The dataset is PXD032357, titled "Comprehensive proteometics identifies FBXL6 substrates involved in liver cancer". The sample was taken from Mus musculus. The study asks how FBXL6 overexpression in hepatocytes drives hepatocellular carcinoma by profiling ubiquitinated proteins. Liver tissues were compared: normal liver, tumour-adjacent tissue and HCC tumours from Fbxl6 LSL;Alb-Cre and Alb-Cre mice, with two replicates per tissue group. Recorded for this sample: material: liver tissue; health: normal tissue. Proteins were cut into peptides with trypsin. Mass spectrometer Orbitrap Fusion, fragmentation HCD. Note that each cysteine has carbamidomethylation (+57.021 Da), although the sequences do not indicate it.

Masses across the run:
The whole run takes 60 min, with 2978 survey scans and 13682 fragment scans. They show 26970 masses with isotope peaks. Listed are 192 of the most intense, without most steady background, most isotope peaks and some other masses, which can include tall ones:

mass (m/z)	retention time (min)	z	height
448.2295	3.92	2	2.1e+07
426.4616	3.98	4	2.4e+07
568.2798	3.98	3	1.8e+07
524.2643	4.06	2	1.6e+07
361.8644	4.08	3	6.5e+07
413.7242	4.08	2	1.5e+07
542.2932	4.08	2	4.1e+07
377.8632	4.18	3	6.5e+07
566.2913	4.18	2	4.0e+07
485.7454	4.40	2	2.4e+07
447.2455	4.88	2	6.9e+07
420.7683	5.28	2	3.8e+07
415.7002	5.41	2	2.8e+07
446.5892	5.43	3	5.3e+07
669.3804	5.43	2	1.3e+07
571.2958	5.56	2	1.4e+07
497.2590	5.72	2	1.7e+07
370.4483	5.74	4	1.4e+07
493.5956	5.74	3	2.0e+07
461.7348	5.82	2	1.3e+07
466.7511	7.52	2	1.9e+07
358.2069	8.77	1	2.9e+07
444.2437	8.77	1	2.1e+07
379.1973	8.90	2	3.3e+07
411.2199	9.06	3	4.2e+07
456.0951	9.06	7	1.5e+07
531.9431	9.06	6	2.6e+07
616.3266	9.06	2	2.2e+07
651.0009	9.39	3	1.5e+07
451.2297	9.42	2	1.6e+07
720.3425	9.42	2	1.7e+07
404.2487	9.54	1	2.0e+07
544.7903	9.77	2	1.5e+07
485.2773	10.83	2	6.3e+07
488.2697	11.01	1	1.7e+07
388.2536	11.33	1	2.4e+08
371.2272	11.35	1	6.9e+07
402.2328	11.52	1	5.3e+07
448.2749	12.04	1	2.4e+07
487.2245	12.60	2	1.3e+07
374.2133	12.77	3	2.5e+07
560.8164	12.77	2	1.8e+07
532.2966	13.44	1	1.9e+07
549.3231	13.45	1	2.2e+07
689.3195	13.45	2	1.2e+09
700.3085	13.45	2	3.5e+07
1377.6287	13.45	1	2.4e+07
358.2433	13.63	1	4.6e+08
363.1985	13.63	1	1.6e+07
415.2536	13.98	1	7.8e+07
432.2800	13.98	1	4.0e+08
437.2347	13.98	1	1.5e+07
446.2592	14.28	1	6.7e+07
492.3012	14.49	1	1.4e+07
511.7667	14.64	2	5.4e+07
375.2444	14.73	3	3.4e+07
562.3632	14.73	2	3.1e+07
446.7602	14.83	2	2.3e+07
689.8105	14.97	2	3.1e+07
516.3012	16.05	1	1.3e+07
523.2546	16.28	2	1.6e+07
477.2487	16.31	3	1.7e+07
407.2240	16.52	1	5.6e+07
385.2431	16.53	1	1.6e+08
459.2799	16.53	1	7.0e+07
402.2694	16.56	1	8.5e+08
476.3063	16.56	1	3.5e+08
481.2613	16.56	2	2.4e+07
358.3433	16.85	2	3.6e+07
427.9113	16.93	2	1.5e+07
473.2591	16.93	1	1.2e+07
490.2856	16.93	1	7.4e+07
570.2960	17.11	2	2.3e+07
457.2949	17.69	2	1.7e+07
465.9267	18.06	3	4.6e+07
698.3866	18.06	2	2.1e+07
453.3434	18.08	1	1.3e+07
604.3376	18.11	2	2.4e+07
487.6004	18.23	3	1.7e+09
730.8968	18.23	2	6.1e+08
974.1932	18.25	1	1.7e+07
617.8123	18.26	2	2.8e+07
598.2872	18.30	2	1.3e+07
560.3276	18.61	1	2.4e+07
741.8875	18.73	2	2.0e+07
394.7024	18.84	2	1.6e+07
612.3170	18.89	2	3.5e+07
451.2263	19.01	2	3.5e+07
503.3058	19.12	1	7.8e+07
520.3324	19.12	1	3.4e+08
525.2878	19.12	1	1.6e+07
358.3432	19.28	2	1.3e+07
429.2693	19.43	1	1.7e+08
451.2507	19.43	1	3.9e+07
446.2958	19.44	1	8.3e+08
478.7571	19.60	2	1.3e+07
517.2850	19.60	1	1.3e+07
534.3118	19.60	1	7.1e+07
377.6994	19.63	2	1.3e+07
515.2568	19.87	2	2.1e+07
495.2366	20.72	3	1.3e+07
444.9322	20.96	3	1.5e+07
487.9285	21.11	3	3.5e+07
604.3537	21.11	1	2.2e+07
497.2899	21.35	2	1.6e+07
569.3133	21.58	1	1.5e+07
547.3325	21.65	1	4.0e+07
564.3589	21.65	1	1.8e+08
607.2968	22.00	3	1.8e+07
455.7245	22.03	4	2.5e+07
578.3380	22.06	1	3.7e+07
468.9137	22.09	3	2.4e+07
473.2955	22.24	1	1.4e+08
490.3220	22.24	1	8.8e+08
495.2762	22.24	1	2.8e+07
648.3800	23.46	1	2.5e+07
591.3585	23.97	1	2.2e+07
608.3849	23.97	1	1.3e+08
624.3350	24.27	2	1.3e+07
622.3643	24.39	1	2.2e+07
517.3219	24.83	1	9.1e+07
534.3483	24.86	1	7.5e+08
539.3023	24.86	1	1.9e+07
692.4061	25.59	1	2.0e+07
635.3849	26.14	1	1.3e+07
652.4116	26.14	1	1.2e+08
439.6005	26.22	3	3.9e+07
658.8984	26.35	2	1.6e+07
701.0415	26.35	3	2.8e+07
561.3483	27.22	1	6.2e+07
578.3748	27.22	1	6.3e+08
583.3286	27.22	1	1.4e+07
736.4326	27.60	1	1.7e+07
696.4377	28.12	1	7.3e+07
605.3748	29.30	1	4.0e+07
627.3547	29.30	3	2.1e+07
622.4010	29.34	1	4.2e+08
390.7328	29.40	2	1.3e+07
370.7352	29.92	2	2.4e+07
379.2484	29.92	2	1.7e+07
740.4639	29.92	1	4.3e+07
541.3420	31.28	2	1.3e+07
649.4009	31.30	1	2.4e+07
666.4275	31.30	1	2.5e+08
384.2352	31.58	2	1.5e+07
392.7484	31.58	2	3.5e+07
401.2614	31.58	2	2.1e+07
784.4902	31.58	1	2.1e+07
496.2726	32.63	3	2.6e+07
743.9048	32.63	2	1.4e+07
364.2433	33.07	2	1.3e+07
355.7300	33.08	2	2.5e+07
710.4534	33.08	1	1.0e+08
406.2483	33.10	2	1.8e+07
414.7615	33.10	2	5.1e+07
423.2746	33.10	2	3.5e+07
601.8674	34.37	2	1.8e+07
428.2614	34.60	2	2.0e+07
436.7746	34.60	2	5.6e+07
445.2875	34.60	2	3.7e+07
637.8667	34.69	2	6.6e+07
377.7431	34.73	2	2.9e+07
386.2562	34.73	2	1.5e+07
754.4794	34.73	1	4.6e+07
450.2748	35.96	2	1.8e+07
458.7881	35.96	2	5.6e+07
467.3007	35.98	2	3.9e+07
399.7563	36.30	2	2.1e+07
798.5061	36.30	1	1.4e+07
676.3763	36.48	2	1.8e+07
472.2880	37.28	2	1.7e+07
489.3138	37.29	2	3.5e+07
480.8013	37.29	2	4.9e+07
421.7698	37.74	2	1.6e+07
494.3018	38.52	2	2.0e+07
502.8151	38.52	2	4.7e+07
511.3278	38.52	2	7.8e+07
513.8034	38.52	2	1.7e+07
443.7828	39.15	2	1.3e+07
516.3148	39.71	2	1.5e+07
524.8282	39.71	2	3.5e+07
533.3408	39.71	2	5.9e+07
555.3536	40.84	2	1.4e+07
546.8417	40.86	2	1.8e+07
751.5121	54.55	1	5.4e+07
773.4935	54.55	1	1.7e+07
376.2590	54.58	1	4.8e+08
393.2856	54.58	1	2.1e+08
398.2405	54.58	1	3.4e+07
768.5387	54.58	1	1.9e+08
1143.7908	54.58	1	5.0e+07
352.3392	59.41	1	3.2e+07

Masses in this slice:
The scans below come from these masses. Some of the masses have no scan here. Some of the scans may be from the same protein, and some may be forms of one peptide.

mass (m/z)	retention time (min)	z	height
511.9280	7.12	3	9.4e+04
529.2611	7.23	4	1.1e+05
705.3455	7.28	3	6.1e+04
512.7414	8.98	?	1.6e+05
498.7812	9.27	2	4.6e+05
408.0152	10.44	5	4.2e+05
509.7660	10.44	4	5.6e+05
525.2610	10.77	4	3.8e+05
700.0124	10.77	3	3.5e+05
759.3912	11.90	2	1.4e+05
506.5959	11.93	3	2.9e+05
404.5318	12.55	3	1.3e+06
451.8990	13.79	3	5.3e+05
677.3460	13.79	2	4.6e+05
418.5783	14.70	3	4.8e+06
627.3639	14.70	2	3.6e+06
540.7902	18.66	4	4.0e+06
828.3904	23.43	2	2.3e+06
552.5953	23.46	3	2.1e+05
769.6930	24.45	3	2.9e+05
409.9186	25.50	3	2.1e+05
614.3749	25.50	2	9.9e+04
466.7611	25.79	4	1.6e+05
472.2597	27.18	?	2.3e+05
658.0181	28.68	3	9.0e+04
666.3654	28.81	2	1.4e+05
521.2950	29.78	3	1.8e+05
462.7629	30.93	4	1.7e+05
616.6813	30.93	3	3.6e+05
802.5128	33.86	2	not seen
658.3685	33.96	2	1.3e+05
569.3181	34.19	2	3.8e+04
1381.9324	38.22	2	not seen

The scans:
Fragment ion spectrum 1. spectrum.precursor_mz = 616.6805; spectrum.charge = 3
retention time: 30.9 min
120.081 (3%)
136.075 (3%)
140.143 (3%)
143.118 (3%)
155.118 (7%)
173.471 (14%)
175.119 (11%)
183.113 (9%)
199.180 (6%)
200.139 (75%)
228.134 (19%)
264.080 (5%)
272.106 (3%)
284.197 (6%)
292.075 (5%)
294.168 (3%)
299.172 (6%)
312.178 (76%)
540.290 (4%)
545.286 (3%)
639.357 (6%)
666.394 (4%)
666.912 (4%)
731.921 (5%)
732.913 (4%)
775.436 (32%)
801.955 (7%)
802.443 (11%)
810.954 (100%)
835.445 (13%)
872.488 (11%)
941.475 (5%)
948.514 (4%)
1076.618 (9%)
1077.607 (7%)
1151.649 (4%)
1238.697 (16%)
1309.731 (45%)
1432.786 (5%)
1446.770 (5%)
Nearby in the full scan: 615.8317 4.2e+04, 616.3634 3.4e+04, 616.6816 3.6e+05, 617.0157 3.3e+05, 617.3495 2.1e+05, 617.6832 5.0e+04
Hits:
1. NIASMVRPGGLLVIDHR - 0.99
Interpreted peaks:
120.081 (3%) = none
136.075 (3%) = none
140.143 (3%) = none
143.118 (3%) = none
155.118 (7%) = none
173.471 (14%) = none
175.119 (11%) = y1
183.113 (9%) = none
199.180 (6%) = none
200.139 (75%) = a2
228.134 (19%) = b2
264.080 (5%) = none
272.106 (3%) = none
284.197 (6%) = int GLL
292.075 (5%) = none
294.168 (3%) = y2-H2O
299.172 (6%) = b3
312.178 (76%) = y2
540.290 (4%) = y4
545.286 (3%) = none
639.357 (6%) = y5
666.394 (4%) = y12++
666.912 (4%) = none
731.921 (5%) = y13++
732.913 (4%) = none
775.436 (32%) = y14++
801.955 (7%) = y15-H2O++
802.443 (11%) = y15-NH3++
810.954 (100%) = y15++
835.445 (13%) = none
872.488 (11%) = none
941.475 (5%) = none
948.514 (4%) = none
1076.618 (9%) = y10
1077.607 (7%) = none
1151.649 (4%) = none
1238.697 (16%) = none
1309.731 (45%) = none
1432.786 (5%) = none
1446.770 (5%) = none

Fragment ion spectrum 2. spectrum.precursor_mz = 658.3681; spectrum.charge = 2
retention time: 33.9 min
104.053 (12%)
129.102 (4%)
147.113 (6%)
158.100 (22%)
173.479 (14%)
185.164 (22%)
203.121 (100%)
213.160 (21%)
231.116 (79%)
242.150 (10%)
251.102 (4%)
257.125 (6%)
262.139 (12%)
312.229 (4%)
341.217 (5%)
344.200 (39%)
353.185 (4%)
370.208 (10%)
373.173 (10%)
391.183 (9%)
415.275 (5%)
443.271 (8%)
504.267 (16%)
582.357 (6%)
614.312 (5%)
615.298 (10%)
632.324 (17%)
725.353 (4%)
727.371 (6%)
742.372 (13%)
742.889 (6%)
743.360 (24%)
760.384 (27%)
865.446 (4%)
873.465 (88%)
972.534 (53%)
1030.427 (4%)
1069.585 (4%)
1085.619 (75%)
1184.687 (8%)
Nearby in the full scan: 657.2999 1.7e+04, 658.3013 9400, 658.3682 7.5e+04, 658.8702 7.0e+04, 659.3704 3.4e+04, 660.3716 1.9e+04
Hits:
1. MVLVLQQLEDK - 0.99
Interpreted peaks:
104.053 (12%) = immonium M
129.102 (4%) = y1-H2O
147.113 (6%) = y1
158.100 (22%) = none
173.479 (14%) = none
185.164 (22%) = int VL-CO
203.121 (100%) = a2
213.160 (21%) = int VL
231.116 (79%) = b2
242.150 (10%) = int LQ
251.102 (4%) = none
257.125 (6%) = int QQ
262.139 (12%) = y2
312.229 (4%) = int VLV
341.217 (5%) = int VLQ
344.200 (39%) = b3
353.185 (4%) = none
370.208 (10%) = int LQQ
373.173 (10%) = y3-H2O
391.183 (9%) = y3
415.275 (5%) = a4
443.271 (8%) = b4
504.267 (16%) = y4
582.357 (6%) = none
614.312 (5%) = y5-H2O
615.298 (10%) = y5-NH3
632.324 (17%) = y5
725.353 (4%) = none
727.371 (6%) = none
742.372 (13%) = y6-H2O
742.889 (6%) = none
743.360 (24%) = y6-NH3
760.384 (27%) = y6
865.446 (4%) = none
873.465 (88%) = y7
972.534 (53%) = y8
1030.427 (4%) = none
1069.585 (4%) = none
1085.619 (75%) = y9
1184.687 (8%) = y10

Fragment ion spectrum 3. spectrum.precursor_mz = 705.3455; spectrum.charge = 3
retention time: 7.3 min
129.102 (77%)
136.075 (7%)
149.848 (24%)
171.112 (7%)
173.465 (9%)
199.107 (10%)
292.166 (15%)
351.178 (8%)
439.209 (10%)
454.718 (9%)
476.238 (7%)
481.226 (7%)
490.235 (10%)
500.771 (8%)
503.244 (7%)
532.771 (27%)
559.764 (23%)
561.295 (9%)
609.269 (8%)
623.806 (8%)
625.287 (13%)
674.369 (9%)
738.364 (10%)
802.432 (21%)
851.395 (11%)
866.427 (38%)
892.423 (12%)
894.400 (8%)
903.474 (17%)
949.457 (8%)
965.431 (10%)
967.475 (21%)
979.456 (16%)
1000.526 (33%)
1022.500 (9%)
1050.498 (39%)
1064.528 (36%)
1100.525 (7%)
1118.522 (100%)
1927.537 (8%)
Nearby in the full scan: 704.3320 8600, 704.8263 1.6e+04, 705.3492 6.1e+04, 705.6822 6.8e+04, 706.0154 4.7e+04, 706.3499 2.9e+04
Hits:
1. GVGHEEK[GG]GAAPTGAIETTM[Oxidation]K - 0.99
Interpreted peaks:
129.102 (77%) = a2
136.075 (7%) = none
149.848 (24%) = none
171.112 (7%) = int PT-CO
173.465 (9%) = none
199.107 (10%) = int PT
292.166 (15%) = none
351.178 (8%) = b4
439.209 (10%) = none
454.718 (9%) = b8++
476.238 (7%) = none
481.226 (7%) = b9-H2O++
490.235 (10%) = b9++
500.771 (8%) = y10-CH4SO++
503.244 (7%) = none
532.771 (27%) = y10++
559.764 (23%) = y11-NH3++
561.295 (9%) = none
609.269 (8%) = b6
623.806 (8%) = y13-NH3++
625.287 (13%) = y5
674.369 (9%) = y6-CH4SO
738.364 (10%) = y6
802.432 (21%) = y8-CH4SO
851.395 (11%) = b7
866.427 (38%) = y8
892.423 (12%) = none
894.400 (8%) = none
903.474 (17%) = y9-CH4SO
949.457 (8%) = y9-H2O
965.431 (10%) = none
967.475 (21%) = y9
979.456 (16%) = b9
1000.526 (33%) = y10-CH4SO
1022.500 (9%) = a10
1050.498 (39%) = b10
1064.528 (36%) = y10
1100.525 (7%) = none
1118.522 (100%) = y11-NH3
1927.537 (8%) = none

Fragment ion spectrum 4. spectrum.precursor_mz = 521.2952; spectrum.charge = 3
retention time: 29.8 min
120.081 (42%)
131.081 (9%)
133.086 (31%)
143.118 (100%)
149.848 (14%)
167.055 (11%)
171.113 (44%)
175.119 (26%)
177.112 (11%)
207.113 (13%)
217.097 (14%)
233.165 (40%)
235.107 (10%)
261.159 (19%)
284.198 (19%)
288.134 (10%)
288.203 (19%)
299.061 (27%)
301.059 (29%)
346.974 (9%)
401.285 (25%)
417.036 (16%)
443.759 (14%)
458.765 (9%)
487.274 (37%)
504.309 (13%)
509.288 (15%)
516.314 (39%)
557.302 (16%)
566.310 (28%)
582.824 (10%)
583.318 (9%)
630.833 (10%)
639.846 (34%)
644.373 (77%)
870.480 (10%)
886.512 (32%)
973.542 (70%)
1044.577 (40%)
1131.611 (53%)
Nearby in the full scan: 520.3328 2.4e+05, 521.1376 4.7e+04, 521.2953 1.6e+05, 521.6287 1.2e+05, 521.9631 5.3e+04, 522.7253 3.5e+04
Hits:
1. GLLFSASK[GG]QDLLR - 0.99
Interpreted peaks:
120.081 (42%) = immonium F
131.081 (9%) = none
133.086 (31%) = none
143.118 (100%) = a2
149.848 (14%) = none
167.055 (11%) = none
171.113 (44%) = b2
175.119 (26%) = y1
177.112 (11%) = none
207.113 (13%) = int FS-CO
217.097 (14%) = int FS-H2O
233.165 (40%) = int LF-CO
235.107 (10%) = int FS
261.159 (19%) = int LF
284.198 (19%) = b3
288.134 (10%) = none
288.203 (19%) = y2
299.061 (27%) = none
301.059 (29%) = none
346.974 (9%) = none
401.285 (25%) = y3
417.036 (16%) = none
443.759 (14%) = y6++
458.765 (9%) = none
487.274 (37%) = y7++
504.309 (13%) = none
509.288 (15%) = none
516.314 (39%) = y4
557.302 (16%) = y9-H2O++
566.310 (28%) = y9++
582.824 (10%) = none
583.318 (9%) = none
630.833 (10%) = y10-H2O++
639.846 (34%) = y10++
644.373 (77%) = y5
870.480 (10%) = none
886.512 (32%) = y6
973.542 (70%) = y7
1044.577 (40%) = y8
1131.611 (53%) = y9

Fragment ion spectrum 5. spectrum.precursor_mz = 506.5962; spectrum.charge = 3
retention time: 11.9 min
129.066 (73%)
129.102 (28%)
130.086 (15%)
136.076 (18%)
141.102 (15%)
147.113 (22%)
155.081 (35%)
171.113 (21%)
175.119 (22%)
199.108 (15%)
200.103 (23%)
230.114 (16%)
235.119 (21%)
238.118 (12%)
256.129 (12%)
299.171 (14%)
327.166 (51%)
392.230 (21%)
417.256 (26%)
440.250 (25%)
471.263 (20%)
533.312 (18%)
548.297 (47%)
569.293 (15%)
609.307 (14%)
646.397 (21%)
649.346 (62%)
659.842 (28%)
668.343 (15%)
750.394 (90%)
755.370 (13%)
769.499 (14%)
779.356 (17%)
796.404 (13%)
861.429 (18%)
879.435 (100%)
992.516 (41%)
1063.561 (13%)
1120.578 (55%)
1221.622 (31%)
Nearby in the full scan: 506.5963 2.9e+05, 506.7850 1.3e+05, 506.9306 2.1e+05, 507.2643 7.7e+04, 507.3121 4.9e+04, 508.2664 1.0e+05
Hits:
1. GAAPTGAIETTMK[GG]R - 0.99
Interpreted peaks:
129.066 (73%) = b2
129.102 (28%) = none
130.086 (15%) = none
136.076 (18%) = none
141.102 (15%) = none
147.113 (22%) = none
155.081 (35%) = none
171.113 (21%) = int PT-CO
175.119 (22%) = y1
199.108 (15%) = int PT
200.103 (23%) = b3
230.114 (16%) = int TGA
235.119 (21%) = none
238.118 (12%) = int PTG-H2O
256.129 (12%) = int PTG
299.171 (14%) = none
327.166 (51%) = int APTG
392.230 (21%) = none
417.256 (26%) = y2
440.250 (25%) = int PTGAI
471.263 (20%) = none
533.312 (18%) = none
548.297 (47%) = y3
569.293 (15%) = int PTGAIE
609.307 (14%) = none
646.397 (21%) = none
649.346 (62%) = y4
659.842 (28%) = y11++
668.343 (15%) = none
750.394 (90%) = y5
755.370 (13%) = none
769.499 (14%) = none
779.356 (17%) = none
796.404 (13%) = none
861.429 (18%) = y6-H2O
879.435 (100%) = y6
992.516 (41%) = y7
1063.561 (13%) = y8
1120.578 (55%) = y9
1221.622 (31%) = y10

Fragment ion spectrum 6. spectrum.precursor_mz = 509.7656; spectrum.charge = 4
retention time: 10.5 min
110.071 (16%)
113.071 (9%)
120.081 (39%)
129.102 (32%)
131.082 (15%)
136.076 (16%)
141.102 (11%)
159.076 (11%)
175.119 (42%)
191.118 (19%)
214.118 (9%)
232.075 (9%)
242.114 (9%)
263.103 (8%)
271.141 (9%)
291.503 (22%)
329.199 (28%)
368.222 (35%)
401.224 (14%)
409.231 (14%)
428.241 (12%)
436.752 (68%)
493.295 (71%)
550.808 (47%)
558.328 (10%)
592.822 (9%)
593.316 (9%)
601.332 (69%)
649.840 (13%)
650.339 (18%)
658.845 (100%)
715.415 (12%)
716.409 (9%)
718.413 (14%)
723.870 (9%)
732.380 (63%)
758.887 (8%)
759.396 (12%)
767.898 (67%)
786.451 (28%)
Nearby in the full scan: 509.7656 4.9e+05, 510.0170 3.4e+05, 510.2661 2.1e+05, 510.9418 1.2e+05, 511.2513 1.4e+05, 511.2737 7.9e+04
Hits:
1. GTTK[GG]AFDTDIHAVRPHR - 0.99
Interpreted peaks:
110.071 (16%) = immonium H
113.071 (9%) = none
120.081 (39%) = immonium F
129.102 (32%) = none
131.082 (15%) = a2
136.076 (16%) = none
141.102 (11%) = none
159.076 (11%) = b2
175.119 (42%) = y1
191.118 (19%) = none
214.118 (9%) = none
232.075 (9%) = none
242.114 (9%) = b3-H2O
263.103 (8%) = int FD
271.141 (9%) = none
291.503 (22%) = y7+++
329.199 (28%) = y8+++
368.222 (35%) = y6++
401.224 (14%) = y10+++
409.231 (14%) = y3
428.241 (12%) = y7-NH3++
436.752 (68%) = y7++
493.295 (71%) = y8++
550.808 (47%) = y9++
558.328 (10%) = none
592.822 (9%) = y10-NH3++
593.316 (9%) = none
601.332 (69%) = y10++
649.840 (13%) = y11-H2O++
650.339 (18%) = y11-H2O++ isotope
658.845 (100%) = y11++
715.415 (12%) = none
716.409 (9%) = none
718.413 (14%) = y6-NH3
723.870 (9%) = y12-NH3++
732.380 (63%) = y12++
758.887 (8%) = y13-H2O++
759.396 (12%) = y13-H2O++ isotope
767.898 (67%) = y13++
786.451 (28%) = none

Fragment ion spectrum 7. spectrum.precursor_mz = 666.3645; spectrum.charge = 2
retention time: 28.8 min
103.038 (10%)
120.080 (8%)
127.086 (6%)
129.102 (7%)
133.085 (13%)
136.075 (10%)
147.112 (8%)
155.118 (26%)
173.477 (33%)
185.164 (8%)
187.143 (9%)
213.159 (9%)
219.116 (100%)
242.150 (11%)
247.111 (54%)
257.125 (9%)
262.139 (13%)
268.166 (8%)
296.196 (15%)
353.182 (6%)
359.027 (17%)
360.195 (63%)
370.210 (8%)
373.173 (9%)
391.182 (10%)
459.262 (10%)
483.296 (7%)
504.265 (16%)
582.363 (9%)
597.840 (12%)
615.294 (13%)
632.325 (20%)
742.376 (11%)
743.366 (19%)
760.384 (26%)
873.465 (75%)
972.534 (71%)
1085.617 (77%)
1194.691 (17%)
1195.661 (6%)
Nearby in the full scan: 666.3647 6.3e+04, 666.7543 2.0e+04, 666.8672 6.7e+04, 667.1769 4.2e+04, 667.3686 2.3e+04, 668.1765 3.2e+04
Compared with scan 2, the neutral mass is about 15.99 Da heavier. The peaks in common include that scan's y2, y3, y4, y5, y6, y7, y8 and y9. Shifted by that mass: scan 2's b2 to 247.111, b3 to 360.195, b4 to 459.262.
Hits:
1. M[Oxidation]VLVLQQLEDK - 0.99
Interpreted peaks:
103.038 (10%) = none
120.080 (8%) = none
127.086 (6%) = none
129.102 (7%) = y1-H2O
133.085 (13%) = none
136.075 (10%) = none
147.112 (8%) = y1
155.118 (26%) = none
173.477 (33%) = none
185.164 (8%) = int VL-CO
187.143 (9%) = none
213.159 (9%) = int VL
219.116 (100%) = a2
242.150 (11%) = int LQ
247.111 (54%) = b2
257.125 (9%) = int QQ
262.139 (13%) = y2
268.166 (8%) = none
296.196 (15%) = b3-CH4SO
353.182 (6%) = none
359.027 (17%) = none
360.195 (63%) = b3
370.210 (8%) = int LQQ
373.173 (9%) = y3-H2O
391.182 (10%) = y3
459.262 (10%) = b4
483.296 (7%) = none
504.265 (16%) = y4
582.363 (9%) = none
597.840 (12%) = none
615.294 (13%) = y5-NH3
632.325 (20%) = y5
742.376 (11%) = y6-H2O
743.366 (19%) = none
760.384 (26%) = y6
873.465 (75%) = y7
972.534 (71%) = y8
1085.617 (77%) = y9
1194.691 (17%) = none
1195.661 (6%) = none

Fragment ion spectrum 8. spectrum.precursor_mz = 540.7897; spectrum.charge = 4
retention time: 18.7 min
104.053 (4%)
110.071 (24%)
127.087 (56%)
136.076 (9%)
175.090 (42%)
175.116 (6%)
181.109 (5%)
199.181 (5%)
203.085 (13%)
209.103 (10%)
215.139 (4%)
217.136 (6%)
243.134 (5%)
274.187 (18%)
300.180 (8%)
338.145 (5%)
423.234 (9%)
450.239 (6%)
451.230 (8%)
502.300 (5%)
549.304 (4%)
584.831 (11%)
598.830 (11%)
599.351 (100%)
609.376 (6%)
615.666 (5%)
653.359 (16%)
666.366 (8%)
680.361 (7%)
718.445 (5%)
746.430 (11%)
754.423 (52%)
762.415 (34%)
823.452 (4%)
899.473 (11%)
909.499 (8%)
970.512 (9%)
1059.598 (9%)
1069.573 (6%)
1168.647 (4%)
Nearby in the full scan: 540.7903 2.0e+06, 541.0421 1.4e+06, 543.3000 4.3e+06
Hits:
1. AMLEAHPK[GG]VVAHYPVEVR - 0.99
Interpreted peaks:
104.053 (4%) = immonium M
110.071 (24%) = immonium H
127.087 (56%) = none
136.076 (9%) = immonium Y
175.090 (42%) = a2
175.116 (6%) = y1
181.109 (5%) = int AH-CO
199.181 (5%) = none
203.085 (13%) = b2
209.103 (10%) = int AH
215.139 (4%) = int LE-CO
217.136 (6%) = none
243.134 (5%) = int LE
274.187 (18%) = y2
300.180 (8%) = y5++
338.145 (5%) = int EAH
423.234 (9%) = none
450.239 (6%) = y7++
451.230 (8%) = int LEAH
502.300 (5%) = y4
549.304 (4%) = none
584.831 (11%) = y10++
598.830 (11%) = none
599.351 (100%) = y5
609.376 (6%) = int PK[GG]VVA
615.666 (5%) = y15+++
653.359 (16%) = y16+++
666.366 (8%) = none
680.361 (7%) = none
718.445 (5%) = none
746.430 (11%) = int PK[GG]VVAH
754.423 (52%) = y12++
762.415 (34%) = y6
823.452 (4%) = none
899.473 (11%) = y7
909.499 (8%) = none
970.512 (9%) = y8
1059.598 (9%) = none
1069.573 (6%) = y9
1168.647 (4%) = y10

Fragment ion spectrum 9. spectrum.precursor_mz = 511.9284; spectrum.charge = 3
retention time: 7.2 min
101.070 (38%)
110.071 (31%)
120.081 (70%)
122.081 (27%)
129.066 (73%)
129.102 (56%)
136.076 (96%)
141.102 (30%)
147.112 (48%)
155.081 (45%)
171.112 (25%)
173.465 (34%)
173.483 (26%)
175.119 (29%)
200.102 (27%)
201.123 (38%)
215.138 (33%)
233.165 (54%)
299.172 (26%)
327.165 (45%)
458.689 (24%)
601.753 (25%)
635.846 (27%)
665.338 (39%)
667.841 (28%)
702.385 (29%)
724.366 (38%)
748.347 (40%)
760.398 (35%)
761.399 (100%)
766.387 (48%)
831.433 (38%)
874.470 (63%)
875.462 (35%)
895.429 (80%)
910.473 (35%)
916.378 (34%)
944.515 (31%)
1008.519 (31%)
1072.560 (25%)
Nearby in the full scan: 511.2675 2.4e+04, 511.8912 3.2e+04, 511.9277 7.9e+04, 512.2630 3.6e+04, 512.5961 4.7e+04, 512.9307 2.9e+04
Compared with scan 5, the neutral mass is about 16.00 Da heavier. The peaks in common include scan 5's b2, b3 and y1. Shifted by that mass, divided by the ion's charge: scan 5's y4 to 665.338, y5 to 766.387, y6 to 895.429, y7 to 1008.519, y11++ to 667.841.
Hits:
1. GAAPTGAIETTM[Oxidation]K[GG]R - 0.99
Interpreted peaks:
101.070 (38%) = a2
110.071 (31%) = none
120.081 (70%) = none
122.081 (27%) = none
129.066 (73%) = b2
129.102 (56%) = none
136.076 (96%) = none
141.102 (30%) = none
147.112 (48%) = none
155.081 (45%) = none
171.112 (25%) = none
173.465 (34%) = none
173.483 (26%) = none
175.119 (29%) = y1
200.102 (27%) = b3
201.123 (38%) = none
215.138 (33%) = none
233.165 (54%) = none
299.172 (26%) = none
327.165 (45%) = int APTG
458.689 (24%) = none
601.753 (25%) = none
635.846 (27%) = none
665.338 (39%) = y4
667.841 (28%) = y11++
702.385 (29%) = y5-CH4SO
724.366 (38%) = none
748.347 (40%) = none
760.398 (35%) = none
761.399 (100%) = none
766.387 (48%) = y5
831.433 (38%) = y6-CH4SO
874.470 (63%) = none
875.462 (35%) = none
895.429 (80%) = y6
910.473 (35%) = none
916.378 (34%) = none
944.515 (31%) = y7-CH4SO
1008.519 (31%) = y7
1072.560 (25%) = none

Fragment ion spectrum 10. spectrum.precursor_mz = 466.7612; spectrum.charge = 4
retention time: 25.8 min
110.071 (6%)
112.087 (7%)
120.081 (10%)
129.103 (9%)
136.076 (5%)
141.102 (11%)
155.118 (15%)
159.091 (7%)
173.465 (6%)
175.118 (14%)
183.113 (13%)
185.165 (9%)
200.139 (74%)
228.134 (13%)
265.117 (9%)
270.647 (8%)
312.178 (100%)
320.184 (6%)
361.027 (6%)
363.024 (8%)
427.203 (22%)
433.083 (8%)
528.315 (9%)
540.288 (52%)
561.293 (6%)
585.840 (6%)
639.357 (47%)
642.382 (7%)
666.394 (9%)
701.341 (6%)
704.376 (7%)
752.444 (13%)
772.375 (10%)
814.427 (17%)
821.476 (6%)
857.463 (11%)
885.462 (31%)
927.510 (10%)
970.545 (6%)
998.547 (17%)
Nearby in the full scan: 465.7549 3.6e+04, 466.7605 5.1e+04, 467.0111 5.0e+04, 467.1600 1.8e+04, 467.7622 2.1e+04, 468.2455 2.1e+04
Relative to scan 1, the neutral mass is about 16.00 Da heavier. Shared peaks include scan 1's b2, y1, y2, y4, y5 and y12++.
Hits:
1. NIASM[Oxidation]VRPGGLLVIDHR - 0.99
Interpreted peaks:
110.071 (6%) = immonium H
112.087 (7%) = immonium R-NH3
120.081 (10%) = none
129.103 (9%) = none
136.076 (5%) = none
141.102 (11%) = none
155.118 (15%) = none
159.091 (7%) = none
173.465 (6%) = none
175.118 (14%) = y1
183.113 (13%) = none
185.165 (9%) = none
200.139 (74%) = a2
228.134 (13%) = b2
265.117 (9%) = none
270.647 (8%) = y4++
312.178 (100%) = y2
320.184 (6%) = y5++
361.027 (6%) = none
363.024 (8%) = none
427.203 (22%) = y3
433.083 (8%) = none
528.315 (9%) = none
540.288 (52%) = y4
561.293 (6%) = none
585.840 (6%) = none
639.357 (47%) = y5
642.382 (7%) = none
666.394 (9%) = y12++
701.341 (6%) = none
704.376 (7%) = none
752.444 (13%) = y6
772.375 (10%) = none
814.427 (17%) = none
821.476 (6%) = none
857.463 (11%) = a8
885.462 (31%) = b8
927.510 (10%) = none
970.545 (6%) = none
998.547 (17%) = none

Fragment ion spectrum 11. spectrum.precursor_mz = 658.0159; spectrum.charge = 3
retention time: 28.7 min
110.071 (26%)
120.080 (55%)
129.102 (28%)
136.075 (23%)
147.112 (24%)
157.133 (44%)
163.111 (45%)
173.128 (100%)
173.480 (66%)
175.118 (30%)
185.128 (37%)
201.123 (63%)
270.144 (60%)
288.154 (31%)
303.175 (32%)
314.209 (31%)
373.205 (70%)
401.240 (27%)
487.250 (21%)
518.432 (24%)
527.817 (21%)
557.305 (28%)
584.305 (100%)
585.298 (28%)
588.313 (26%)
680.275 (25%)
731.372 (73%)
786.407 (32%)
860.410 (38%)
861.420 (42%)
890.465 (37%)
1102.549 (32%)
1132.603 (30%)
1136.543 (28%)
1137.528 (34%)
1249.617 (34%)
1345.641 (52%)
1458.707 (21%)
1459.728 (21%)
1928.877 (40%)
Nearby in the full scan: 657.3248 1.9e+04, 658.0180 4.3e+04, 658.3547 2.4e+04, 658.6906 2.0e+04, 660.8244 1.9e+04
Hits:
1. LSSILLDQK[GG]EFPNPEK - 0.99
Interpreted peaks:
110.071 (26%) = none
120.080 (55%) = immonium F
129.102 (28%) = y1-H2O
136.075 (23%) = none
147.112 (24%) = y1
157.133 (44%) = none
163.111 (45%) = none
173.128 (100%) = a2
173.480 (66%) = none
175.118 (30%) = none
185.128 (37%) = none
201.123 (63%) = b2
270.144 (60%) = b3-H2O
288.154 (31%) = b3
303.175 (32%) = none
314.209 (31%) = int SIL
373.205 (70%) = y3
401.240 (27%) = b4
487.250 (21%) = y4
518.432 (24%) = none
527.817 (21%) = none
557.305 (28%) = none
584.305 (100%) = y5
585.298 (28%) = none
588.313 (26%) = none
680.275 (25%) = none
731.372 (73%) = y6
786.407 (32%) = y12++
860.410 (38%) = y7
861.420 (42%) = y7 isotope
890.465 (37%) = none
1102.549 (32%) = y8
1132.603 (30%) = none
1136.543 (28%) = none
1137.528 (34%) = none
1249.617 (34%) = none
1345.641 (52%) = y10
1458.707 (21%) = y11
1459.728 (21%) = none
1928.877 (40%) = none

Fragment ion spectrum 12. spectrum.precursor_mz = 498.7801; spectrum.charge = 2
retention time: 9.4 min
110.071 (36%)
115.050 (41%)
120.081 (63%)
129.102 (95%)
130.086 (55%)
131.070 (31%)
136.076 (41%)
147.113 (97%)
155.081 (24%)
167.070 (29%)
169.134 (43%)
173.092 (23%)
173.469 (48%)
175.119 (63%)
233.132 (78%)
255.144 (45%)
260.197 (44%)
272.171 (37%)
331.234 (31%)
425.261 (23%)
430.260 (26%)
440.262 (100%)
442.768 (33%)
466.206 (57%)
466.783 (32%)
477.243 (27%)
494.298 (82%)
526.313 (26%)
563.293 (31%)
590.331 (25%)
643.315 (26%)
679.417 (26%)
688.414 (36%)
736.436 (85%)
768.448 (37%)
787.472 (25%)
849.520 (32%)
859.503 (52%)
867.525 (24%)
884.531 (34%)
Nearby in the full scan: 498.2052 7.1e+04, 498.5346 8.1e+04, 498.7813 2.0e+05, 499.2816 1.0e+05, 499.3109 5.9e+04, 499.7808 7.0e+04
Hits:
1. M[Oxidation]LK[GG]YALK - 0.99
Interpreted peaks:
110.071 (36%) = none
115.050 (41%) = none
120.081 (63%) = none
129.102 (95%) = y1-H2O
130.086 (55%) = y1-NH3
131.070 (31%) = none
136.076 (41%) = immonium Y
147.113 (97%) = y1
155.081 (24%) = none
167.070 (29%) = none
169.134 (43%) = none
173.092 (23%) = none
173.469 (48%) = none
175.119 (63%) = none
233.132 (78%) = a2
255.144 (45%) = none
260.197 (44%) = y2
272.171 (37%) = none
331.234 (31%) = y3
425.261 (23%) = y6++
430.260 (26%) = none
440.262 (100%) = none
442.768 (33%) = none
466.206 (57%) = none
466.783 (32%) = p-CH4SO++
477.243 (27%) = int K[GG]YA
494.298 (82%) = y4
526.313 (26%) = none
563.293 (31%) = none
590.331 (25%) = int LK[GG]YA
643.315 (26%) = none
679.417 (26%) = none
688.414 (36%) = none
736.436 (85%) = y5
768.448 (37%) = none
787.472 (25%) = none
849.520 (32%) = y6
859.503 (52%) = none
867.525 (24%) = none
884.531 (34%) = none

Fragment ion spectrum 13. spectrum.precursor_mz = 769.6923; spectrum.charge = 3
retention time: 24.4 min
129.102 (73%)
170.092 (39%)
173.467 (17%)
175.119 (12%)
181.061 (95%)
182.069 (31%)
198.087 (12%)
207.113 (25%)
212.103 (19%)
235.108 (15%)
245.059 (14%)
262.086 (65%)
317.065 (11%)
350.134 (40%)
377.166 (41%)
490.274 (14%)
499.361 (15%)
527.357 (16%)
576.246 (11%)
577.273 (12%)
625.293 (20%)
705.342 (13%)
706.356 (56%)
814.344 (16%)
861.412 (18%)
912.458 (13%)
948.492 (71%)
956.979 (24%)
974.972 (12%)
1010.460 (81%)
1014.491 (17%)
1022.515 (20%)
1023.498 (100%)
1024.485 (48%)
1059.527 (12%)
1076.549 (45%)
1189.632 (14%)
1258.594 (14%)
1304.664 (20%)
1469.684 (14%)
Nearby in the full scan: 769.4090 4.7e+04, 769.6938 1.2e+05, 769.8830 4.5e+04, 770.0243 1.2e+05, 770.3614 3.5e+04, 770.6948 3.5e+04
Hits: unidentified

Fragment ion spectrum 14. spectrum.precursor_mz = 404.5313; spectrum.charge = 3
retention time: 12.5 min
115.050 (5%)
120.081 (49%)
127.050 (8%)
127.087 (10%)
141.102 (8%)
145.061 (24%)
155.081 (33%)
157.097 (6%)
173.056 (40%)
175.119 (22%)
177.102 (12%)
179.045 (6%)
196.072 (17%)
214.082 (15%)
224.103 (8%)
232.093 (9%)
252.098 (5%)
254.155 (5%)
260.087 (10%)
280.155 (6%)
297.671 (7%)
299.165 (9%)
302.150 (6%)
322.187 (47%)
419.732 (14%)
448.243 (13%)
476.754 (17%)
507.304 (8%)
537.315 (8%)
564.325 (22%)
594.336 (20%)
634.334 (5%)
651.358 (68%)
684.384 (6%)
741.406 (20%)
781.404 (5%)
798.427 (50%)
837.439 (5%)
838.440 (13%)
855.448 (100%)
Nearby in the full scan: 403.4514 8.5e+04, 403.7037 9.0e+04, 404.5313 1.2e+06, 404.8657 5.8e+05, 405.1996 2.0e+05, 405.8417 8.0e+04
Hits:
1. DGSPGFSK[GG]FR - 0.99
Interpreted peaks:
115.050 (5%) = none
120.081 (49%) = immonium F
127.050 (8%) = none
127.087 (10%) = int PG-CO
141.102 (8%) = none
145.061 (24%) = a2
155.081 (33%) = int PG
157.097 (6%) = none
173.056 (40%) = b2
175.119 (22%) = y1
177.102 (12%) = none
179.045 (6%) = none
196.072 (17%) = none
214.082 (15%) = none
224.103 (8%) = none
232.093 (9%) = a3
252.098 (5%) = none
254.155 (5%) = none
260.087 (10%) = b3
280.155 (6%) = none
297.671 (7%) = none
299.165 (9%) = none
302.150 (6%) = int PGF
322.187 (47%) = y2
419.732 (14%) = none
448.243 (13%) = none
476.754 (17%) = y7++
507.304 (8%) = none
537.315 (8%) = none
564.325 (22%) = y3
594.336 (20%) = none
634.334 (5%) = y4-NH3
651.358 (68%) = y4
684.384 (6%) = none
741.406 (20%) = none
781.404 (5%) = y5-NH3
798.427 (50%) = y5
837.439 (5%) = y6-H2O
838.440 (13%) = none
855.448 (100%) = y6

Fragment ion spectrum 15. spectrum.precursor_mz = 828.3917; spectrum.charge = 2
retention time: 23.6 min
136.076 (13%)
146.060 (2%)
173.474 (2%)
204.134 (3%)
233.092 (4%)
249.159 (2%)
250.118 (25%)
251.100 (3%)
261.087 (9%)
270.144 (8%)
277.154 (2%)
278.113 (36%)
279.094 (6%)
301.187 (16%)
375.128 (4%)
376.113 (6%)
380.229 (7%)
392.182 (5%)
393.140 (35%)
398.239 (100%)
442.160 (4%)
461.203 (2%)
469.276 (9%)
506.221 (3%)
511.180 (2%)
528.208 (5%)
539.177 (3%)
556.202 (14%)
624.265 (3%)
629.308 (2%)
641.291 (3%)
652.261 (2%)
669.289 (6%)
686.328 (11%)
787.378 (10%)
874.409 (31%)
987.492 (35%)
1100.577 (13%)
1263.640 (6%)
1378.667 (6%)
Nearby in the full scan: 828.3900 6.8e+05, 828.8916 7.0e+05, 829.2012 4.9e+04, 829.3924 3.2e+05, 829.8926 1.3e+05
Hits:
1. NYDYILSTGCAPPGK - 0.99
Interpreted peaks:
136.076 (13%) = immonium Y
146.060 (2%) = none
173.474 (2%) = none
204.134 (3%) = y2
233.092 (4%) = none
249.159 (2%) = int YI-CO
250.118 (25%) = a2
251.100 (3%) = none
261.087 (9%) = b2-NH3
270.144 (8%) = none
277.154 (2%) = int YI
278.113 (36%) = b2
279.094 (6%) = none
301.187 (16%) = y3
375.128 (4%) = b3-H2O
376.113 (6%) = b3-NH3
380.229 (7%) = y4-H2O
392.182 (5%) = int DYI
393.140 (35%) = b3
398.239 (100%) = y4
442.160 (4%) = int YDY
461.203 (2%) = none
469.276 (9%) = y5
506.221 (3%) = none
511.180 (2%) = none
528.208 (5%) = a4
539.177 (3%) = b4-NH3
556.202 (14%) = b4
624.265 (3%) = none
629.308 (2%) = y6
641.291 (3%) = a5
652.261 (2%) = b5-NH3
669.289 (6%) = b5
686.328 (11%) = y7
787.378 (10%) = y8
874.409 (31%) = y9
987.492 (35%) = y10
1100.577 (13%) = y11
1263.640 (6%) = y12
1378.667 (6%) = y13

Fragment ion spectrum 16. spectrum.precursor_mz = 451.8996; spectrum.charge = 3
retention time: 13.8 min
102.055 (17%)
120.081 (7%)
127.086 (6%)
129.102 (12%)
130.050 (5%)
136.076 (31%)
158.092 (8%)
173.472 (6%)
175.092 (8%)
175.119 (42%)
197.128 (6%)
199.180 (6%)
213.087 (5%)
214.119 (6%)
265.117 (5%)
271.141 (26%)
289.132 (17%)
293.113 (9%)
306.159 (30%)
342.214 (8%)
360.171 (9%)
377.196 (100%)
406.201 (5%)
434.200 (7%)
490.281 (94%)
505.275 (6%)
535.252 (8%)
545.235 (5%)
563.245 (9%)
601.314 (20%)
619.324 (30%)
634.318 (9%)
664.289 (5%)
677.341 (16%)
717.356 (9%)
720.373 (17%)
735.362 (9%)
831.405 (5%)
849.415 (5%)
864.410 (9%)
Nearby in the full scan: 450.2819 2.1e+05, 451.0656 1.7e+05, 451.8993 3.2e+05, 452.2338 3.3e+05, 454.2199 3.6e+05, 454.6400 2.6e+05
Hits:
1. VK[GG]YETELAMR - 0.99
Interpreted peaks:
102.055 (17%) = immonium E
120.081 (7%) = none
127.086 (6%) = none
129.102 (12%) = none
130.050 (5%) = none
136.076 (31%) = immonium Y
158.092 (8%) = y1-NH3
173.472 (6%) = none
175.092 (8%) = none
175.119 (42%) = y1
197.128 (6%) = none
199.180 (6%) = none
213.087 (5%) = none
214.119 (6%) = none
265.117 (5%) = int YE-CO
271.141 (26%) = none
289.132 (17%) = y2-NH3
293.113 (9%) = int YE
306.159 (30%) = y2
342.214 (8%) = b2
360.171 (9%) = y3-NH3
377.196 (100%) = y3
406.201 (5%) = none
434.200 (7%) = none
490.281 (94%) = y4
505.275 (6%) = b3
535.252 (8%) = int K[GG]YE
545.235 (5%) = none
563.245 (9%) = none
601.314 (20%) = y5-H2O
619.324 (30%) = y5
634.318 (9%) = b4
664.289 (5%) = none
677.341 (16%) = p++
717.356 (9%) = b5-H2O
720.373 (17%) = y6
735.362 (9%) = b5
831.405 (5%) = y7-H2O
849.415 (5%) = y7
864.410 (9%) = b6

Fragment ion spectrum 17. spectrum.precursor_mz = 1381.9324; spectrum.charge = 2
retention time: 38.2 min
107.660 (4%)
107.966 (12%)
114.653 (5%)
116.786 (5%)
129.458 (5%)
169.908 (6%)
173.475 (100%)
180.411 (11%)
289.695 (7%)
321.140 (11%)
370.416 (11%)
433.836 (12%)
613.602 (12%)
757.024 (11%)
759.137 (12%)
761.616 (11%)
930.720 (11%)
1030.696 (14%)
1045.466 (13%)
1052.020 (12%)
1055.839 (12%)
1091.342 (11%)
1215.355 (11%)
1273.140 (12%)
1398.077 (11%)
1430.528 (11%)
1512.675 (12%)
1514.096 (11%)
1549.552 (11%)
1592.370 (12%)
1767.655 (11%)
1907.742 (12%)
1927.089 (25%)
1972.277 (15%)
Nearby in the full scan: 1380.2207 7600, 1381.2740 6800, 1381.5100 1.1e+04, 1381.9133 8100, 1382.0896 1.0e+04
Hits: no confident match

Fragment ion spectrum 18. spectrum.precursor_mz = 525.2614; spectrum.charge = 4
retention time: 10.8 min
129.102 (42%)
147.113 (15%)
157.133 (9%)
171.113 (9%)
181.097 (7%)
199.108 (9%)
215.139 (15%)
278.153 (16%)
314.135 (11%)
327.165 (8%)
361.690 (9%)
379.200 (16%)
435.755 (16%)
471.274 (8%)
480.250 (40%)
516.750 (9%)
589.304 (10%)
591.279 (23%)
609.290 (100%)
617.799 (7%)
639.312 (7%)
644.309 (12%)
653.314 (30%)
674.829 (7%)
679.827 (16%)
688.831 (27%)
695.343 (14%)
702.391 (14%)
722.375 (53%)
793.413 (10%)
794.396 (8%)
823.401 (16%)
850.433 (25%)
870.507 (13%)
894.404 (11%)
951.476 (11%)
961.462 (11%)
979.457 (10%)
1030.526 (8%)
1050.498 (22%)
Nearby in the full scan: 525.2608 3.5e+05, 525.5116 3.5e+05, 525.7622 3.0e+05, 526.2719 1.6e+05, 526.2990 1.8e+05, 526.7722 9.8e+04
Against scan 3, this peptide measures about 16.00 Da lighter. Recurring here: that scan's b9 and b10. Moved by the same mass: that scan's y5 to 609.290, y6 to 722.375, y8 to 850.433, y9 to 951.476.
Hits:
1. GVGHEEK[GG]GAAPTGAIETTMK - 0.99
Interpreted peaks:
129.102 (42%) = a2
147.113 (15%) = y1
157.133 (9%) = none
171.113 (9%) = int PT-CO
181.097 (7%) = y3-H2O++
199.108 (9%) = int PT
215.139 (15%) = none
278.153 (16%) = y2
314.135 (11%) = none
327.165 (8%) = int APTG
361.690 (9%) = y6++
379.200 (16%) = y3
435.755 (16%) = none
471.274 (8%) = none
480.250 (40%) = y4
516.750 (9%) = b10-H2O++
589.304 (10%) = none
591.279 (23%) = y5-H2O
609.290 (100%) = y5
617.799 (7%) = none
639.312 (7%) = none
644.309 (12%) = b13-H2O++
653.314 (30%) = b13++
674.829 (7%) = none
679.827 (16%) = b14-H2O++
688.831 (27%) = b14++
695.343 (14%) = none
702.391 (14%) = none
722.375 (53%) = y6
793.413 (10%) = y7
794.396 (8%) = none
823.401 (16%) = none
850.433 (25%) = y8
870.507 (13%) = none
894.404 (11%) = none
951.476 (11%) = y9
961.462 (11%) = none
979.457 (10%) = b9
1030.526 (8%) = y10-H2O
1050.498 (22%) = b10

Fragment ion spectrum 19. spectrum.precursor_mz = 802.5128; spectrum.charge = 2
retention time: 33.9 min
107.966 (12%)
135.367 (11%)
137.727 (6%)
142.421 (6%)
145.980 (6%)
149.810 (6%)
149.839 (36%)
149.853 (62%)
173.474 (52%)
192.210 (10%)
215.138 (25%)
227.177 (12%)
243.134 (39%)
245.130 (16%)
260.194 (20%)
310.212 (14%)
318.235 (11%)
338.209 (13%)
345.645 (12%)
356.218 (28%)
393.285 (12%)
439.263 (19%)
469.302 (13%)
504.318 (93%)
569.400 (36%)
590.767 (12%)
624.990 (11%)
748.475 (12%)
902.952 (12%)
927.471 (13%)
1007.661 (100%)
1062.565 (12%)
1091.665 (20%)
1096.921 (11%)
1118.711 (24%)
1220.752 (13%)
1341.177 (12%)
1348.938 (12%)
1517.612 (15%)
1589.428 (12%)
Hits:
1. ELLLQPVK[GG]PIVLK - 0.99
Interpreted peaks:
107.966 (12%) = none
135.367 (11%) = none
137.727 (6%) = none
142.421 (6%) = none
145.980 (6%) = none
149.810 (6%) = none
149.839 (36%) = none
149.853 (62%) = none
173.474 (52%) = none
192.210 (10%) = none
215.138 (25%) = a2
227.177 (12%) = none
243.134 (39%) = b2
245.130 (16%) = none
260.194 (20%) = y2
310.212 (14%) = int PIV
318.235 (11%) = none
338.209 (13%) = b3-H2O
345.645 (12%) = none
356.218 (28%) = b3
393.285 (12%) = none
439.263 (19%) = int PVK[GG]
469.302 (13%) = b4
504.318 (93%) = none
569.400 (36%) = y5
590.767 (12%) = none
624.990 (11%) = none
748.475 (12%) = int PVK[GG]PIV
902.952 (12%) = none
927.471 (13%) = none
1007.661 (100%) = y8
1062.565 (12%) = none
1091.665 (20%) = none
1096.921 (11%) = none
1118.711 (24%) = none
1220.752 (13%) = none
1341.177 (12%) = none
1348.938 (12%) = none
1517.612 (15%) = none
1589.428 (12%) = none

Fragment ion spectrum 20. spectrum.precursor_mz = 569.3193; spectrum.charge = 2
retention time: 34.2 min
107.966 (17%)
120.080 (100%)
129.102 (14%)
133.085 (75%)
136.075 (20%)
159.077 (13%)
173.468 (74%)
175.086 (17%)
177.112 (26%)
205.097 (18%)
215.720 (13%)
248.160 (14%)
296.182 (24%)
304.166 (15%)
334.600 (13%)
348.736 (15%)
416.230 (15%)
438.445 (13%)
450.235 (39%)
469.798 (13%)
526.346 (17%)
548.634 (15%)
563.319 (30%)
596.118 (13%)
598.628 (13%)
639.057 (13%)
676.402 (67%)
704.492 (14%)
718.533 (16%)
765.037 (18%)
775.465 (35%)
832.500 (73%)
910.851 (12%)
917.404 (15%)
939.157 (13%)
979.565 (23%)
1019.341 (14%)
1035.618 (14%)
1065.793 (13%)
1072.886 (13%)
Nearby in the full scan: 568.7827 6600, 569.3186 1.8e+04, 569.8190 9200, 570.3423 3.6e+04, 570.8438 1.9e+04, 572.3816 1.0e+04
Hits:
1. GTFGVLLW[Oxidation]TK - 0.90
Interpreted peaks:
107.966 (17%) = none
120.080 (100%) = immonium F
129.102 (14%) = y1-H2O
133.085 (75%) = none
136.075 (20%) = none
159.077 (13%) = b2
173.468 (74%) = none
175.086 (17%) = none
177.112 (26%) = none
205.097 (18%) = none
215.720 (13%) = none
248.160 (14%) = y2
296.182 (24%) = none
304.166 (15%) = int FGV
334.600 (13%) = none
348.736 (15%) = none
416.230 (15%) = none
438.445 (13%) = none
450.235 (39%) = y3
469.798 (13%) = none
526.346 (17%) = none
548.634 (15%) = none
563.319 (30%) = y4
596.118 (13%) = none
598.628 (13%) = none
639.057 (13%) = none
676.402 (67%) = y5
704.492 (14%) = none
718.533 (16%) = none
765.037 (18%) = none
775.465 (35%) = y6
832.500 (73%) = y7
910.851 (12%) = none
917.404 (15%) = none
939.157 (13%) = none
979.565 (23%) = y8
1019.341 (14%) = none
1035.618 (14%) = none
1065.793 (13%) = none
1072.886 (13%) = none

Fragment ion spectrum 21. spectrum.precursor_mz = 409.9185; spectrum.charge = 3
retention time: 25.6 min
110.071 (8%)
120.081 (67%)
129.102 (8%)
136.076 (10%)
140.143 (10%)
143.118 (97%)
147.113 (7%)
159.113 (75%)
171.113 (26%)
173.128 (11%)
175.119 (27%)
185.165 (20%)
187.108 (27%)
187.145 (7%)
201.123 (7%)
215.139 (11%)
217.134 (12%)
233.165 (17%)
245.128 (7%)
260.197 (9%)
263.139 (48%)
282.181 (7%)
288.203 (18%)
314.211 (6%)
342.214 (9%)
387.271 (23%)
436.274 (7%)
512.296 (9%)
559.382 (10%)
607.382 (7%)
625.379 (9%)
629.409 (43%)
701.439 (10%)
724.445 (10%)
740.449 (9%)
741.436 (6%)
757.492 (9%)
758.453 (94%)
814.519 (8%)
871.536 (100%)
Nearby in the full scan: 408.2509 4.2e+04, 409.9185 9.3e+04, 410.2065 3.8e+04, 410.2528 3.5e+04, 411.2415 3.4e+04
Hits:
1. AVSVIEK[GG]VLR - 0.99
Interpreted peaks:
110.071 (8%) = none
120.081 (67%) = none
129.102 (8%) = none
136.076 (10%) = none
140.143 (10%) = none
143.118 (97%) = a2
147.113 (7%) = none
159.113 (75%) = int VS-CO
171.113 (26%) = b2
173.128 (11%) = none
175.119 (27%) = y1
185.165 (20%) = none
187.108 (27%) = int VS
187.145 (7%) = none
201.123 (7%) = none
215.139 (11%) = none
217.134 (12%) = none
233.165 (17%) = none
245.128 (7%) = none
260.197 (9%) = none
263.139 (48%) = none
282.181 (7%) = none
288.203 (18%) = y2
314.211 (6%) = none
342.214 (9%) = int K[GG]V
387.271 (23%) = y3
436.274 (7%) = y6++
512.296 (9%) = none
559.382 (10%) = none
607.382 (7%) = none
625.379 (9%) = none
629.409 (43%) = y4
701.439 (10%) = none
724.445 (10%) = none
740.449 (9%) = none
741.436 (6%) = none
757.492 (9%) = none
758.453 (94%) = y5
814.519 (8%) = none
871.536 (100%) = y6

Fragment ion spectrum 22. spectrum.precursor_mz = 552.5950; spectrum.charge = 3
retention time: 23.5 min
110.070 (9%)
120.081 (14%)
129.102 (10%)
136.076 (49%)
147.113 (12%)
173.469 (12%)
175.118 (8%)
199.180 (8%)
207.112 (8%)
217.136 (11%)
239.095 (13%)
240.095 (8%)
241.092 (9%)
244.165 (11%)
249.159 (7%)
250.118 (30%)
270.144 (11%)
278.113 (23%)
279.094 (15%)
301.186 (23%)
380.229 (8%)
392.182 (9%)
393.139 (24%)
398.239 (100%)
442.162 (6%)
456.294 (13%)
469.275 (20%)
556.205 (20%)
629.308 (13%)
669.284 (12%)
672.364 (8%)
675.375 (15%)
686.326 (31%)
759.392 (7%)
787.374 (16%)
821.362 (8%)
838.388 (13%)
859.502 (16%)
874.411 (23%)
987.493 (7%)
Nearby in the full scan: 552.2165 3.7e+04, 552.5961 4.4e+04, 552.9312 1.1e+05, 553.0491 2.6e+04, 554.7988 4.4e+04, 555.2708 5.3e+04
The same neutral mass as scan 15, in a different charge state and at about the same time. The peaks in common include scan 15's y3, y4, y5, y6, y7, y8, y9 and y10.
Hits:
1. NYDYILSTGCAPPGK - 0.99
Interpreted peaks:
110.070 (9%) = none
120.081 (14%) = none
129.102 (10%) = y1-H2O
136.076 (49%) = immonium Y
147.113 (12%) = y1
173.469 (12%) = none
175.118 (8%) = none
199.180 (8%) = none
207.112 (8%) = none
217.136 (11%) = none
239.095 (13%) = none
240.095 (8%) = none
241.092 (9%) = none
244.165 (11%) = none
249.159 (7%) = none
250.118 (30%) = a2
270.144 (11%) = none
278.113 (23%) = b2
279.094 (15%) = none
301.186 (23%) = y3
380.229 (8%) = y4-H2O
392.182 (9%) = int DYI
393.139 (24%) = b3
398.239 (100%) = y4
442.162 (6%) = int YDY
456.294 (13%) = none
469.275 (20%) = y5
556.205 (20%) = b4
629.308 (13%) = y6
669.284 (12%) = b5
672.364 (8%) = none
675.375 (15%) = none
686.326 (31%) = y7
759.392 (7%) = none
787.374 (16%) = y8
821.362 (8%) = none
838.388 (13%) = none
859.502 (16%) = none
874.411 (23%) = y9
987.493 (7%) = y10

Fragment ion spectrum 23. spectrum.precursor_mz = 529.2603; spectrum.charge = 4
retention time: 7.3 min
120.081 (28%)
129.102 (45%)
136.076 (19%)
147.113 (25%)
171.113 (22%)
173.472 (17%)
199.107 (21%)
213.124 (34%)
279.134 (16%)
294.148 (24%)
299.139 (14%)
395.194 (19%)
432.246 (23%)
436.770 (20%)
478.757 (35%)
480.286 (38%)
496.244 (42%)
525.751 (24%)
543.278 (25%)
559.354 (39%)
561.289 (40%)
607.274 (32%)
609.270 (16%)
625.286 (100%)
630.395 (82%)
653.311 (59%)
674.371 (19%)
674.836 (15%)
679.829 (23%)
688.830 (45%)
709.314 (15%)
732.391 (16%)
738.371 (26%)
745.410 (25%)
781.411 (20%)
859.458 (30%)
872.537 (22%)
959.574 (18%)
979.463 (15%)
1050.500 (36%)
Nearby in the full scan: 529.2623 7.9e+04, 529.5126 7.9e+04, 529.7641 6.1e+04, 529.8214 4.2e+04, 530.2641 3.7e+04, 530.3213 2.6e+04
The same neutral mass as scan 3, in a different charge state and at about the same time. Shared peaks include scan 3's b6, b9, b10, y5 and y6.
Hits:
1. GVGHEEK[GG]GAAPTGAIETTM[Oxidation]K - 0.99
Interpreted peaks:
120.081 (28%) = none
129.102 (45%) = a2
136.076 (19%) = none
147.113 (25%) = y1
171.113 (22%) = int PT-CO
173.472 (17%) = none
199.107 (21%) = int PT
213.124 (34%) = none
279.134 (16%) = none
294.148 (24%) = y2
299.139 (14%) = none
395.194 (19%) = y3
432.246 (23%) = y4-CH4SO
436.770 (20%) = none
478.757 (35%) = none
480.286 (38%) = none
496.244 (42%) = y4
525.751 (24%) = b10++
543.278 (25%) = none
559.354 (39%) = none
561.289 (40%) = y5-CH4SO
607.274 (32%) = y5-H2O
609.270 (16%) = b6
625.286 (100%) = y5
630.395 (82%) = none
653.311 (59%) = b13++
674.371 (19%) = y6-CH4SO
674.836 (15%) = none
679.829 (23%) = b14-H2O++
688.830 (45%) = b14++
709.314 (15%) = none
732.391 (16%) = none
738.371 (26%) = y6
745.410 (25%) = y7-CH4SO
781.411 (20%) = none
859.458 (30%) = none
872.537 (22%) = none
959.574 (18%) = none
979.463 (15%) = b9
1050.500 (36%) = b10

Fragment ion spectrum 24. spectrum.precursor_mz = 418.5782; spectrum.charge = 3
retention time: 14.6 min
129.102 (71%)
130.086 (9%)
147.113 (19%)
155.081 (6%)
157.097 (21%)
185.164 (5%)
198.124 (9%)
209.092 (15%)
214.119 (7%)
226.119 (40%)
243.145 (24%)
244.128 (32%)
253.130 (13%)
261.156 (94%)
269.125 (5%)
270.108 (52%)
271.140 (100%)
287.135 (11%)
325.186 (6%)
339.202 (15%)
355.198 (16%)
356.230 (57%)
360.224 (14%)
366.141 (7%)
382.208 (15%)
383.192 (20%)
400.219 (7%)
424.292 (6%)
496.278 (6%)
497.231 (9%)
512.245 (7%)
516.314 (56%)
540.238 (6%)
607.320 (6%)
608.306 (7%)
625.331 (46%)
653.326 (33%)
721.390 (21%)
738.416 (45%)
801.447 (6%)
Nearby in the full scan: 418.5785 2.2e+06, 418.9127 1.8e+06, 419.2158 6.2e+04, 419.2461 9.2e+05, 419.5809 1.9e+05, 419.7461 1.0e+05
Hits:
1. LK[GG]PGDLVGVNK - 0.99
Interpreted peaks:
129.102 (71%) = y1-H2O
130.086 (9%) = y1-NH3
147.113 (19%) = y1
155.081 (6%) = int PG
157.097 (21%) = int VG
185.164 (5%) = none
198.124 (9%) = none
209.092 (15%) = none
214.119 (7%) = int VN
226.119 (40%) = none
243.145 (24%) = y2-H2O
244.128 (32%) = y2-NH3
253.130 (13%) = none
261.156 (94%) = y2
269.125 (5%) = none
270.108 (52%) = int PGD
271.140 (100%) = int GVN
287.135 (11%) = none
325.186 (6%) = none
339.202 (15%) = b2-NH3
355.198 (16%) = none
356.230 (57%) = b2
360.224 (14%) = y3
366.141 (7%) = none
382.208 (15%) = none
383.192 (20%) = int PGDL
400.219 (7%) = y4-NH3
424.292 (6%) = none
496.278 (6%) = none
497.231 (9%) = none
512.245 (7%) = int K[GG]PGD
516.314 (56%) = y5
540.238 (6%) = none
607.320 (6%) = b5-H2O
608.306 (7%) = b5-NH3
625.331 (46%) = b5
653.326 (33%) = none
721.390 (21%) = b6-NH3
738.416 (45%) = b6
801.447 (6%) = y8

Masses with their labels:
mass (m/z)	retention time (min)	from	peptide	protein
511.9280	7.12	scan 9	GAAPTGAIETTM[Oxidation]K[GG]R	Tgtp1
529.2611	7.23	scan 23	GVGHEEK[GG]GAAPTGAIETTM[Oxidation]K	Tgtp1
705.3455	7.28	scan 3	GVGHEEK[GG]GAAPTGAIETTM[Oxidation]K	Tgtp1
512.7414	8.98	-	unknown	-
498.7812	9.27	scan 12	M[Oxidation]LK[GG]YALK	Gnmt
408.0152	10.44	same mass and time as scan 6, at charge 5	GTTK[GG]AFDTDIHAVRPHR	Hal
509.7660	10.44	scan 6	GTTK[GG]AFDTDIHAVRPHR	Hal
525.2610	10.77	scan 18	GVGHEEK[GG]GAAPTGAIETTMK	Tgtp1
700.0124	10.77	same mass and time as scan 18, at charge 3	GVGHEEK[GG]GAAPTGAIETTMK	Tgtp1
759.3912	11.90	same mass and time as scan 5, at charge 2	GAAPTGAIETTMK[GG]R	Tgtp1
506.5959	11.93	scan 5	GAAPTGAIETTMK[GG]R	Tgtp1
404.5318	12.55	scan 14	DGSPGFSK[GG]FR	Gnmt
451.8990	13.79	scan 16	VK[GG]YETELAMR	Krt18 (or a close relative)
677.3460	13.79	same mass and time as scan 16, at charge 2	VK[GG]YETELAMR	Krt18 (or a close relative)
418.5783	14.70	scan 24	LK[GG]PGDLVGVNK	Psmc3
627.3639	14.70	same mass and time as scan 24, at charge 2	LK[GG]PGDLVGVNK	Psmc3
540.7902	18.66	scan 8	AMLEAHPK[GG]VVAHYPVEVR	Gulo
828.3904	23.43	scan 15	NYDYILSTGCAPPGK	Gnmt
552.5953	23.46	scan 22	NYDYILSTGCAPPGK	Gnmt
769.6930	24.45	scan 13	unknown	-
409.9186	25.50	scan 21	AVSVIEK[GG]VLR	Tgtp1
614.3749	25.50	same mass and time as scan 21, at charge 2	AVSVIEK[GG]VLR	Tgtp1
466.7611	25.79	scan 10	NIASM[Oxidation]VRPGGLLVIDHR	Gnmt
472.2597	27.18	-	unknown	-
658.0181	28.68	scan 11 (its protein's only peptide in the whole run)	LSSILLDQK[GG]EFPNPEK	Cyp2c23 (rests on one peptide)
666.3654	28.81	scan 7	M[Oxidation]VLVLQQLEDK	Gstt2
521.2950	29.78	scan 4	GLLFSASK[GG]QDLLR	Sec14l2
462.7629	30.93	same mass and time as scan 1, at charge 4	NIASMVRPGGLLVIDHR	Gnmt
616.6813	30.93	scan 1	NIASMVRPGGLLVIDHR	Gnmt
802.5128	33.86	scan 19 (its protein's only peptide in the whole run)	ELLLQPVK[GG]PIVLK	Cyp3a16 (rests on one peptide)
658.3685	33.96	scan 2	MVLVLQQLEDK	Gstt2
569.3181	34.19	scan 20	GTFGVLLW[Oxidation]TK	Gstt2
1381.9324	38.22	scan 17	unknown	-

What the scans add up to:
- Scans 1, 10, 12, 14, 15 and 22: 4 peptides of Glycine N-methyltransferase (Gnmt, Q9QXF8). These scans cover residues 91-97, 160-191 and 231-240 of its 293 residues.
- Scans 2, 7 and 20: 2 peptides of Glutathione S-transferase theta-2 (Gstt2, Q61133). These scans cover residues 108-117 and 139-149 of its 244 residues.
- Scans 3, 5, 9, 18, 21 and 23: 3 peptides of T-cell-specific guanine nucleotide triphosphate-binding protein 1 (Tgtp1, Q62293). These scans cover residues 41-50 and 78-98 of its 415 residues.